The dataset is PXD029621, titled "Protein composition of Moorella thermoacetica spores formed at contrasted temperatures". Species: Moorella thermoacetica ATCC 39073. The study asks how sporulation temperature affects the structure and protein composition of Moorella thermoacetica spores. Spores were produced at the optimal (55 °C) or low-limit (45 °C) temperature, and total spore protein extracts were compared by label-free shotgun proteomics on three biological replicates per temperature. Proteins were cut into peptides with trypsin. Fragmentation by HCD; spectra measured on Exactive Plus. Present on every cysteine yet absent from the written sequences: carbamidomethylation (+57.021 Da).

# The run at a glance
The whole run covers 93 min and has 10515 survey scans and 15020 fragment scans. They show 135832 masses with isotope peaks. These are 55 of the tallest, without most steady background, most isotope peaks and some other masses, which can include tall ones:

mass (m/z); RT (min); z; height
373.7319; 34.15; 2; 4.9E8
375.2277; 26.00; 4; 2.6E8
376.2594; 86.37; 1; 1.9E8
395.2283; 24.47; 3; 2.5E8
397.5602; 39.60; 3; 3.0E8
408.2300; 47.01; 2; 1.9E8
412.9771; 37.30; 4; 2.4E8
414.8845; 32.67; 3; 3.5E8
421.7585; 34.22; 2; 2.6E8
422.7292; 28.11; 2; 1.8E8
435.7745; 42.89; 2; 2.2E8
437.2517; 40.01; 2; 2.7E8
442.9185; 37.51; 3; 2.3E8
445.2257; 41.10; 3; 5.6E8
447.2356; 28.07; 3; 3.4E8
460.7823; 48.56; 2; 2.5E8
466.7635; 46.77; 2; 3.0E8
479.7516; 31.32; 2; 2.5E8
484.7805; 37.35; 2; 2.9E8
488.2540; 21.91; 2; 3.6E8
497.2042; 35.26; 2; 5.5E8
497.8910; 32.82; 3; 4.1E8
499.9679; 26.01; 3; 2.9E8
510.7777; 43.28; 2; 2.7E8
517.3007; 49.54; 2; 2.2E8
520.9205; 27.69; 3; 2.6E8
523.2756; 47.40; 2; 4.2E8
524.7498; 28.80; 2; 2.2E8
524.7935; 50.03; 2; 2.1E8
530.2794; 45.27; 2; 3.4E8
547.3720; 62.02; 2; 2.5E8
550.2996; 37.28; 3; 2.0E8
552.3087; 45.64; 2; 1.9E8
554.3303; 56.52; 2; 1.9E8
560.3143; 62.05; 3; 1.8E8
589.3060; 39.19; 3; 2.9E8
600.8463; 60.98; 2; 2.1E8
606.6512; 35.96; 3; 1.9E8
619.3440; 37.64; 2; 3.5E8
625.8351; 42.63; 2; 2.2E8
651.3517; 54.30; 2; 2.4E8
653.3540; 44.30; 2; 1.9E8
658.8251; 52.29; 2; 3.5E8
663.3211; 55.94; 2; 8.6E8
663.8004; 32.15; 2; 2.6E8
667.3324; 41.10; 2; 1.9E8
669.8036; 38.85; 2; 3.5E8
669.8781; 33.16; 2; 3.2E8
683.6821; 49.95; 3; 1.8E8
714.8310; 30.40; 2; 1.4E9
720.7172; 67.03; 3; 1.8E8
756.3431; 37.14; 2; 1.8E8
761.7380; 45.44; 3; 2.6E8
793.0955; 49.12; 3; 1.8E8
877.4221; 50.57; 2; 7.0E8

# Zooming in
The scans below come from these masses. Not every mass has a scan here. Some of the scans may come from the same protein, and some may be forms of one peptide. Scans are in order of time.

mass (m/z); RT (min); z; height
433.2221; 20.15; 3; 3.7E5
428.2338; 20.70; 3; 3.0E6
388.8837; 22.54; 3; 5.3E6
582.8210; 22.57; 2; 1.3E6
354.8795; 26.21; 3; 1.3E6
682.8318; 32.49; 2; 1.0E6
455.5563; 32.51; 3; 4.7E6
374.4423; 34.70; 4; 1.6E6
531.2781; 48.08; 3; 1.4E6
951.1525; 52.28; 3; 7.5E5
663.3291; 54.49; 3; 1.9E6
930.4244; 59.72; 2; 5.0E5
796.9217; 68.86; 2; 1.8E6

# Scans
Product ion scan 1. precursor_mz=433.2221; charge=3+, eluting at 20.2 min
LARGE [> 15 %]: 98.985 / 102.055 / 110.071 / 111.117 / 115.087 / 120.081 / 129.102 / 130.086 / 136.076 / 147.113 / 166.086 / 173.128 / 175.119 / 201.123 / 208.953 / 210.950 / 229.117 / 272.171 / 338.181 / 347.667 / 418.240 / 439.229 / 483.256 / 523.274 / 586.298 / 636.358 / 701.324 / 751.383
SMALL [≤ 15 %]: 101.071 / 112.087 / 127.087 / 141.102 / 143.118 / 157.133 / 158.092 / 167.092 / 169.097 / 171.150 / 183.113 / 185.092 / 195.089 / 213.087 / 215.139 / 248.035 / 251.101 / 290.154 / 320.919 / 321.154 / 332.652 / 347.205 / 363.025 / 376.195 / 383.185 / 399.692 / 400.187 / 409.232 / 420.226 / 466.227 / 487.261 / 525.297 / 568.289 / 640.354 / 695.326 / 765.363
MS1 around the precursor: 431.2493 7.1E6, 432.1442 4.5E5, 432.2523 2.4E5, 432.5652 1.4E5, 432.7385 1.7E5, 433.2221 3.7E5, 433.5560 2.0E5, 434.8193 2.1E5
Matched peaks: 175.119: y(1), 338.181: y(2), 439.229: y(3), 586.298: y(4), 701.324: y(5), 399.692: y(6)²⁺, 129.102: b(2)²⁺, 158.092: y(1)-NH3, 321.154: y(2)-NH3, 568.289: y(4)-H2O, 483.256: b(4)-NH3, 102.055: imm E, 112.087: imm R-NH3, 120.081: imm F, 136.076: imm Y
Ranked matches:
* KKENPDFTYR (very strong)

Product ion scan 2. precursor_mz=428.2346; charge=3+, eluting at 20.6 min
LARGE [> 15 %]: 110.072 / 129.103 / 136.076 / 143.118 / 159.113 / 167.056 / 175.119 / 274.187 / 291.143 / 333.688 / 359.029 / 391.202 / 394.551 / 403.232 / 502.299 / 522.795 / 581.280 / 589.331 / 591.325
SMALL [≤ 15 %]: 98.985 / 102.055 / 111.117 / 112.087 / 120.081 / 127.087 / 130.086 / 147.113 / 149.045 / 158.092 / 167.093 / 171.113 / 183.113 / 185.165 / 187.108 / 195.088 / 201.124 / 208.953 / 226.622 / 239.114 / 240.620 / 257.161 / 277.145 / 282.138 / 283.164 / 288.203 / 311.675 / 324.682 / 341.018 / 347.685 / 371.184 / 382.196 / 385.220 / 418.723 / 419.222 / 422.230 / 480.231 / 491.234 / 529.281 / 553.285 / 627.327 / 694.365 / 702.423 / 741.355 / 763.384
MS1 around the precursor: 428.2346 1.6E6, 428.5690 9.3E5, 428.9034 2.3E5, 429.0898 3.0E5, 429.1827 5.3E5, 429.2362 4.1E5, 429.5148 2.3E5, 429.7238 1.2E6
Matched peaks: 175.119: y(1), 274.187: y(2), 403.232: y(3), 502.299: y(4), 589.331: y(5), 522.795: y(9)²⁺, 591.325: y(10)²⁺, 394.551: y(10)³⁺, 239.114: b(2), 226.622: b(4)²⁺, 581.280: b(5), 291.143: b(5)²⁺, 694.365: b(6), 347.685: b(6)²⁺, 391.202: b(7)²⁺, 158.092: y(1)-NH3, 257.161: y(2)-NH3, 385.220: y(3)-H2O, 282.138: b(5)-H2O²⁺, 763.384: b(7)-H2O, 382.196: b(7)-H2O²⁺, 553.285: a(5), 422.230: p-H2O³⁺, 159.113: internal SV-CO, 183.113: internal IS-H2O, 187.108: internal SV, 201.124: internal IS, 480.231: internal HRGE, 102.055: imm E, 110.072: imm H, 112.087: imm R-NH3
Ranked matches:
* THRGEISVEVR (very strong)

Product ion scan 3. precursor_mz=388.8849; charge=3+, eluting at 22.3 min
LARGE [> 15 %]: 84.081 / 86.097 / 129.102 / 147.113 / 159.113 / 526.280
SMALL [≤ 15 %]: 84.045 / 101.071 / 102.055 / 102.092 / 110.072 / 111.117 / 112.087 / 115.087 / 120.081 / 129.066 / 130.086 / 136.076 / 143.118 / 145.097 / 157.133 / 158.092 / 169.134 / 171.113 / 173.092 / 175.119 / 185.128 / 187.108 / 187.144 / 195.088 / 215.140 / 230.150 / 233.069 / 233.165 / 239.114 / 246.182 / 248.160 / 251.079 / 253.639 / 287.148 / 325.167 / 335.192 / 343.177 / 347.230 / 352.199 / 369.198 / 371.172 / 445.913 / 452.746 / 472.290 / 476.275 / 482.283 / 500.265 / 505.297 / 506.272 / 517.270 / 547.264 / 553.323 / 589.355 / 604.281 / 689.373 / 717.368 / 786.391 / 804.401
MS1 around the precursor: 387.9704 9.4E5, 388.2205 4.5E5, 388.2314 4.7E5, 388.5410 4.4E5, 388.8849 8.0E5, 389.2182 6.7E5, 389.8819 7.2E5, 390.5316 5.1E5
Matched peaks: 147.113: y(1), 248.160: y(2), 335.192: y(3), 505.297: y(5), 452.746: y(8)²⁺, 526.280: y(9)²⁺, 717.368: b(6), 129.102: y(1)-H2O, 130.086: y(1)-NH3, 230.150: y(2)-H2O, 517.270: y(9)-H2O²⁺, 233.165: a(2), 689.373: a(6), 143.118: internal GI-CO, 171.113: internal GI, 547.264: internal FRNE, 84.045: imm E-H2O, 84.081: imm K-NH3, 86.097: imm L/I, 102.055: imm E, 112.087: imm R-NH3, 120.081: imm F
Ranked matches:
* IFRNEGISTK (very strong)

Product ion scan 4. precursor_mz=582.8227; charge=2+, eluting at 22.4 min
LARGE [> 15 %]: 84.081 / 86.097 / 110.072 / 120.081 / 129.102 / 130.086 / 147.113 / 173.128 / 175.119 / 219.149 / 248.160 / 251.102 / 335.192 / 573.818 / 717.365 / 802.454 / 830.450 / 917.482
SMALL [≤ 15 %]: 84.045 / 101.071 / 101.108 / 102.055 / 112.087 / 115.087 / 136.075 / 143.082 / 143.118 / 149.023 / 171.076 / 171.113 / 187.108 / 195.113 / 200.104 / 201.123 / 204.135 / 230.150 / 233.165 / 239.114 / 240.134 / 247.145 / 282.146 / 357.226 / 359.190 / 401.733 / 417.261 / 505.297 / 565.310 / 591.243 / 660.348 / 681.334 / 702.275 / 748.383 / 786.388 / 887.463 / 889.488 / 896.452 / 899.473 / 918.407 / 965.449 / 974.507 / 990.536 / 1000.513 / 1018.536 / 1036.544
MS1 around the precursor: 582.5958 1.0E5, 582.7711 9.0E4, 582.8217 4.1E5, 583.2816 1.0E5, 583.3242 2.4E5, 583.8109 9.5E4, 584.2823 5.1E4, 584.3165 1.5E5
The same neutral mass as scan 3, in a different charge state and at about the same time. The peaks in common include that scan's b(6), y(1), y(2), y(3) and y(5).
Matched peaks: 147.113: y(1), 248.160: y(2), 335.192: y(3), 505.297: y(5), 748.383: y(7), 417.261: b(3), 660.348: b(5), 717.365: b(6), 359.190: b(6)²⁺, 830.450: b(7), 917.482: b(8), 1018.536: b(9), 129.102: y(1)-H2O, 130.086: y(1)-NH3, 230.150: y(2)-H2O, 887.463: y(8)-NH3, 899.473: b(8)-H2O, 1000.513: b(9)-H2O, 233.165: a(2), 802.454: a(7), 889.488: a(8), 990.536: a(9), 573.818: p-H2O²⁺, 143.118: internal GI-CO, 171.113: internal GI, 173.128: internal IS-CO, 201.123: internal IS, 84.045: imm E-H2O, 84.081: imm K-NH3, 86.097: imm L/I, 101.108: imm K, 102.055: imm E, 112.087: imm R-NH3, 120.081: imm F
Ranked matches:
* IFRNEGISTK (very strong)

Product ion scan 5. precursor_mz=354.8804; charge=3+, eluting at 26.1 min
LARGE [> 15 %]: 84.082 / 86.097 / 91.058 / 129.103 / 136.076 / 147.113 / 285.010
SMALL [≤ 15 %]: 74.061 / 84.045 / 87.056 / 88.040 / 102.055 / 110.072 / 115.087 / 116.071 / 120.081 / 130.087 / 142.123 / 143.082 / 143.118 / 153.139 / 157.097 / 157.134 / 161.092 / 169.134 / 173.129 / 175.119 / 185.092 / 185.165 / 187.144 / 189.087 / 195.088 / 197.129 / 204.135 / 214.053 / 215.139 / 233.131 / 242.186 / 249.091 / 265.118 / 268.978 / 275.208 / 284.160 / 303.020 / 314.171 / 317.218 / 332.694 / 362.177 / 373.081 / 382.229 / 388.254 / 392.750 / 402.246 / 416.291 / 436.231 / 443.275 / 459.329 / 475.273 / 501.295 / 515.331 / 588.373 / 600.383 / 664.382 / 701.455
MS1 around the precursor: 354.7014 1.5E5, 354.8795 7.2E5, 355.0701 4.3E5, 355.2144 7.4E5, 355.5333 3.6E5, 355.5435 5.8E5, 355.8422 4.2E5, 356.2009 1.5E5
Matched peaks: 147.113: y(1), 74.061: y(1)²⁺, 275.208: y(2), 459.329: y(4), 588.373: y(5), 701.455: y(6), 475.273: y(8)²⁺, 215.139: b(2), 362.177: b(3), 129.103: y(1)-H2O, 130.087: y(1)-NH3, 443.275: y(8)-CH4SO²⁺, 197.129: b(2)-H2O, 187.144: a(2), 314.171: internal LEA, 84.045: imm E-H2O, 84.082: imm K-NH3, 86.097: imm L/I, 102.055: imm E
Ranked matches:
* LTM[Oxidation]LEAIKK (very strong)

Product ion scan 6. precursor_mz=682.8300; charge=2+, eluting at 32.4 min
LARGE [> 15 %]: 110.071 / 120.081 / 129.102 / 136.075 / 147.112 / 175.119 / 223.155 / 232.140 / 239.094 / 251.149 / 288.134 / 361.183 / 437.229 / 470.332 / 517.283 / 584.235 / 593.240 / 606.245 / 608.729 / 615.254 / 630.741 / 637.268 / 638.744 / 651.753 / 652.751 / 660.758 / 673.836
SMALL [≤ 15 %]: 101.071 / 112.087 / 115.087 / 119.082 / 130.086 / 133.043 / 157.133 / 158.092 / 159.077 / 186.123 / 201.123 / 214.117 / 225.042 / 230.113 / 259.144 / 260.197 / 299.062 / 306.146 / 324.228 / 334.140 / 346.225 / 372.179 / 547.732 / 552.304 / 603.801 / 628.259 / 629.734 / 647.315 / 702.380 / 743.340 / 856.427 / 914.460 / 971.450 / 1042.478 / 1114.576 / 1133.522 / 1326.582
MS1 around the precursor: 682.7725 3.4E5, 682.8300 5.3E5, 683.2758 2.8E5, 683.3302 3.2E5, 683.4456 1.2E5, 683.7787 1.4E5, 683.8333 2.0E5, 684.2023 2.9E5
Matched peaks: 175.119: y(1), 232.140: y(2), 361.183: y(3), 517.283: y(4), 437.229: y(7)²⁺, 603.801: y(10)²⁺, 647.315: y(11)²⁺, 159.077: b(2), 306.146: b(3), 1133.522: b(10), 158.092: y(1)-NH3, 743.340: y(6)-NH3, 372.179: y(6)-NH3²⁺, 856.427: y(7)-NH3, 971.450: y(8)-NH3, 1042.478: y(9)-NH3, 288.134: b(3)-H2O, 334.140: internal FAD, 101.071: imm Q, 112.087: imm R-NH3, 120.081: imm F
Ranked matches:
* ASFADLQDREGR (very strong)

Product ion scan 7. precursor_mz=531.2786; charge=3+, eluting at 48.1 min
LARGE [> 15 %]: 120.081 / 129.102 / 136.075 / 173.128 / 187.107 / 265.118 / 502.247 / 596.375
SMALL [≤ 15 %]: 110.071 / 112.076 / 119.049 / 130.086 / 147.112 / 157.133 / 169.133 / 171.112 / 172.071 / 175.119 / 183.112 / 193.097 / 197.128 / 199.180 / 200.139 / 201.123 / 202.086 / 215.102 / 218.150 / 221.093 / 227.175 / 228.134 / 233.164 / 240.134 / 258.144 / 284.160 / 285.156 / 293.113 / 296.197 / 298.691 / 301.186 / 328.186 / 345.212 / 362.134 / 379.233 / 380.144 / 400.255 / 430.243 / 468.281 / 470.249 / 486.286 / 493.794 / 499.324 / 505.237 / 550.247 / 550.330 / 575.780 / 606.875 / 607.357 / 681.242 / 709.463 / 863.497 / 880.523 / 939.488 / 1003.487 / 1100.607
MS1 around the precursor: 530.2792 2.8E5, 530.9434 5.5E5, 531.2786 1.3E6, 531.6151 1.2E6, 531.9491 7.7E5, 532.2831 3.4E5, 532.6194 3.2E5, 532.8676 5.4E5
Matched peaks: 502.247: y(4), 1003.487: y(8), 575.780: y(9)²⁺, 215.102: b(2), 328.186: b(3), 939.488: y(8)-CH4SO, 187.107: a(2), 120.081: imm F
Ranked matches:
* DVILFPTM[Oxidation]RPKEE isolated at M+1 (weak)
* DVILFPTMRP[Oxidation]KEE isolated at M+1 (very weak)
These differ only in where the modification sits.

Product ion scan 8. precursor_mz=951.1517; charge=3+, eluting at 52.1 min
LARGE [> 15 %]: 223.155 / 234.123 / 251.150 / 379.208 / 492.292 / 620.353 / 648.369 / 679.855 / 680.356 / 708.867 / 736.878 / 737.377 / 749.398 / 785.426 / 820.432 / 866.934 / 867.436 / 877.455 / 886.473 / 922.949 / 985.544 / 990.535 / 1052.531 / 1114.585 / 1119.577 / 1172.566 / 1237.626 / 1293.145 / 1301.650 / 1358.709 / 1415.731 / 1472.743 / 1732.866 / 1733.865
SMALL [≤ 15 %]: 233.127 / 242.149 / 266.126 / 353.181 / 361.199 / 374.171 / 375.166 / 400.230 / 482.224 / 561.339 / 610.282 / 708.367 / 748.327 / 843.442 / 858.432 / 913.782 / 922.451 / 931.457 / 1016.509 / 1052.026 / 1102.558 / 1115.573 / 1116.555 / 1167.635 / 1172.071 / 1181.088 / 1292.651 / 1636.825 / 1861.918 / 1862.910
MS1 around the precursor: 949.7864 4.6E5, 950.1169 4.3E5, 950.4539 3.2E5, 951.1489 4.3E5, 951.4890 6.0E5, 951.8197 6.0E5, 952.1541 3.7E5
Matched peaks: 561.339: y(5), 648.369: y(6), 785.426: y(7), 886.473: y(8), 985.544: y(9), 1114.585: y(10), 1358.709: y(12), 679.855: y(12)²⁺, 1415.731: y(13), 708.367: y(13)²⁺, 1472.743: y(14), 736.878: y(14)²⁺, 1732.866: y(16), 866.934: y(16)²⁺, 1861.918: y(17), 931.457: y(17)²⁺, 1016.509: y(19)²⁺, 1052.026: y(20)²⁺, 1116.555: y(21)²⁺, 251.150: b(2), 379.208: b(3), 492.292: b(4), 620.353: b(5), 749.398: b(6), 820.432: b(7), 877.455: b(8), 990.535: b(9), 1119.577: b(10), 858.432: y(16)-NH3²⁺, 922.451: y(17)-H2O²⁺, 922.949: y(17)-NH3²⁺, 1172.071: y(22)-NH3²⁺, 1292.651: y(24)-NH3²⁺, 361.199: b(3)-H2O, 223.155: a(2), 242.149: internal QL, 266.126: internal HQ, 374.171: internal PFE, 375.166: internal PYGG, 680.356: y(12)²⁺ isotope, 708.867: y(13)²⁺ isotope, 737.377: y(14)²⁺ isotope, 867.436: y(16)²⁺ isotope, 1052.531: y(20)²⁺ isotope, 1172.566: y(22)-NH3²⁺ isotope, 1293.145: y(24)-NH3²⁺ isotope, 1733.865: y(16) isotope, 1862.910: y(17) isotope
Ranked matches:
* LHQLQEAGIEPYGGPFEVTHSTTAIR (very strong)

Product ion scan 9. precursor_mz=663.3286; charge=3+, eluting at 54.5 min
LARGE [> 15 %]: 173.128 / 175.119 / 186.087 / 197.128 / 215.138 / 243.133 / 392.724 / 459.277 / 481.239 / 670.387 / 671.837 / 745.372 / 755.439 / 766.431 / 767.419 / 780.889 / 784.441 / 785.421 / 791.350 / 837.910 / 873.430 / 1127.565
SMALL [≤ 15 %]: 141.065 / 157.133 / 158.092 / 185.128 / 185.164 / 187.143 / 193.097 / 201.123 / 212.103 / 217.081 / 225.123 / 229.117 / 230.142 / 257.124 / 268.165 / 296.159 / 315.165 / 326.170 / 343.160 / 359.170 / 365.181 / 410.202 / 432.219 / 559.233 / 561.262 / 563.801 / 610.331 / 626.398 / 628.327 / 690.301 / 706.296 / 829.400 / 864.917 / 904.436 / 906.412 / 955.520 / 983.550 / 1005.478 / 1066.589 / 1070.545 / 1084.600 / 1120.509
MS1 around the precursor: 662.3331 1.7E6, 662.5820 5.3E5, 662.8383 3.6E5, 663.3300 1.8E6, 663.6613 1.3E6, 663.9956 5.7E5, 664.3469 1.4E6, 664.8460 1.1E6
Matched peaks: 175.119: y(1), 459.277: y(3), 230.142: y(3)²⁺, 784.441: y(6), 392.724: y(6)²⁺, 563.801: y(9)²⁺, 628.327: y(10)²⁺, 671.837: y(11)²⁺, 745.372: y(12)²⁺, 780.889: y(13)²⁺, 837.910: y(14)²⁺, 873.430: y(15)²⁺, 243.133: b(2), 158.092: y(1)-NH3, 766.431: y(6)-H2O, 767.419: y(6)-NH3, 829.400: y(14)-NH3²⁺, 864.917: y(15)-NH3²⁺, 225.123: b(2)-H2O, 296.159: b(3)-H2O, 410.202: b(4)-H2O, 481.239: b(5)-H2O, 215.138: a(2), 157.133: internal LA-CO, 185.128: internal LA, 186.087: internal AN, 201.123: internal ID-CO, 217.081: internal SE, 229.117: internal ID, 257.124: internal ANA, 326.170: internal DPI, 343.160: internal LND, 610.331: internal PIDQR
Ranked matches:
* ELANAFSELNDPIDQRR (strong)

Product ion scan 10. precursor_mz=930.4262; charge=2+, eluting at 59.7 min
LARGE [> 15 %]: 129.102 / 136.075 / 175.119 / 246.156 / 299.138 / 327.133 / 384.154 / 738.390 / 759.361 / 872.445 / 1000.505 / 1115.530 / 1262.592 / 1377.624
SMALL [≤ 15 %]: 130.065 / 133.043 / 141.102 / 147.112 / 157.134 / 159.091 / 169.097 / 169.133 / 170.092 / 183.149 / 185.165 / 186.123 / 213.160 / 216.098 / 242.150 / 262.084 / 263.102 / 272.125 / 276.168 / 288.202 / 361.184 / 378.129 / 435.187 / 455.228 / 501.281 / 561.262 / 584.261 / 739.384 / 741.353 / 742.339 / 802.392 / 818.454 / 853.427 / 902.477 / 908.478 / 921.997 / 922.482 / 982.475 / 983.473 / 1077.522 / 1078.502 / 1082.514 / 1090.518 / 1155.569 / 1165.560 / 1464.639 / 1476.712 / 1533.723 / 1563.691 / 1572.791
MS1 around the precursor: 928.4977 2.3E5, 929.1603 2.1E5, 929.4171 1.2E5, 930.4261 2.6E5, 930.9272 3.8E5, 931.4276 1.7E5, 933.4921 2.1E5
Matched peaks: 175.119: y(1), 246.156: y(2), 361.184: y(3), 561.262: y(5), 759.361: y(7), 872.445: y(8), 1000.505: y(9), 1115.530: y(10), 1262.592: y(11), 1377.624: y(12), 1533.723: y(14), 327.133: b(2), 384.154: b(3), 741.353: y(7)-H2O, 742.339: y(7)-NH3, 983.473: y(9)-NH3, 299.138: a(2), 242.150: internal QL, 263.102: internal DF, 272.125: internal GVD, 378.129: internal DFD, 435.187: internal YGVD, 136.075: imm Y
Ranked matches:
* YYGVDFDQLPTAEDAR (very strong)

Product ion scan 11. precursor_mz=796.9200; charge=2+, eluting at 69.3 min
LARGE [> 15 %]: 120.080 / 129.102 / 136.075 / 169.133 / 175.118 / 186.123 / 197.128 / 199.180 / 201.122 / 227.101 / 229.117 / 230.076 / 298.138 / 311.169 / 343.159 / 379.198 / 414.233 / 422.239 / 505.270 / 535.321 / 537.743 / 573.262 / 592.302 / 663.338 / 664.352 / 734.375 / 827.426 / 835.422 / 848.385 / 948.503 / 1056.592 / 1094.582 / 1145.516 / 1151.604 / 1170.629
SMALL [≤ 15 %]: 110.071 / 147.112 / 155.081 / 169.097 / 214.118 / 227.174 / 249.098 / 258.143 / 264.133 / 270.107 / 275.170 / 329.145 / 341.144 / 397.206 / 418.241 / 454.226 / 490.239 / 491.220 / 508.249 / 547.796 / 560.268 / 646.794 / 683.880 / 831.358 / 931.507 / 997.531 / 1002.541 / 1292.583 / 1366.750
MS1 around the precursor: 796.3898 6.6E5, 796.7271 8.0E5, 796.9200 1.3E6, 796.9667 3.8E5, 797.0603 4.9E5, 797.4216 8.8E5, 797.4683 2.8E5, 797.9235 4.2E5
Matched peaks: 147.112: y(1), 275.170: y(2), 422.239: y(3), 535.321: y(4), 827.426: y(6), 997.531: y(8), 1094.582: y(9), 547.796: y(9)²⁺, 1151.604: y(10), 229.117: b(2), 343.159: b(3), 129.102: y(1)-H2O, 258.143: y(2)-NH3, 201.122: a(2), 311.169: internal VGPG, 329.145: internal DNV, 560.268: internal PGIYE, 120.080: imm F, 136.075: imm Y
Ranked matches:
* LDNVGPGIYELFQK (very strong)
Likely co-fragmented peptide: QHLEPGDAPEAFFLTAASSATAR, 3+, precursor 796.39. Ions: 175.118: y(1), 418.241: y(4), 505.270: y(5), 508.249: b(4), 592.302: y(6), 663.338: y(7), 734.375: y(8), 835.422: y(9), 848.385: b(8), 948.503: y(10), 1145.516: b(11), 1292.583: b(12)

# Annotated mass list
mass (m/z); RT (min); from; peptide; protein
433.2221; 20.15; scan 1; KKENPDFTYR; lysS
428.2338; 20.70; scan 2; THRGEISVEVR; lysS
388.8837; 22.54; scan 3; IFRNEGISTK; lysS
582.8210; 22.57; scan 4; IFRNEGISTK; lysS
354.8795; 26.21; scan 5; LTM[Oxidation]LEAIKK; lysS
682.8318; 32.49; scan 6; ASFADLQDREGR; lysS
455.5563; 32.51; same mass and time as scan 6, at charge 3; ASFADLQDREGR; lysS
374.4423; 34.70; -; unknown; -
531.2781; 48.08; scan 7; DVILFPTM[Oxidation]RPKEE isolated at M+1 (only a guess); lysS, if the peptide is right
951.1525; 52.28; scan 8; LHQLQEAGIEPYGGPFEVTHSTTAIR; lysS
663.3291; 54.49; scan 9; ELANAFSELNDPIDQRR; lysS
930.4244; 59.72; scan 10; YYGVDFDQLPTAEDAR; lysS
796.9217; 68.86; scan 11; LDNVGPGIYELFQK; lysS

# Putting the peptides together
- Scans 1, 2, 3, 4, 5, 6, 8, 9, 10 and 11: 9 peptides of Lysine--tRNA ligase (lysS, Q2RM49). These scans cover residues 17-42, 68-79, 86-99, 115-125, 245-254, 311-335, 387-396 and 405-421 of its 489 residues. Scan 7 may belong here too.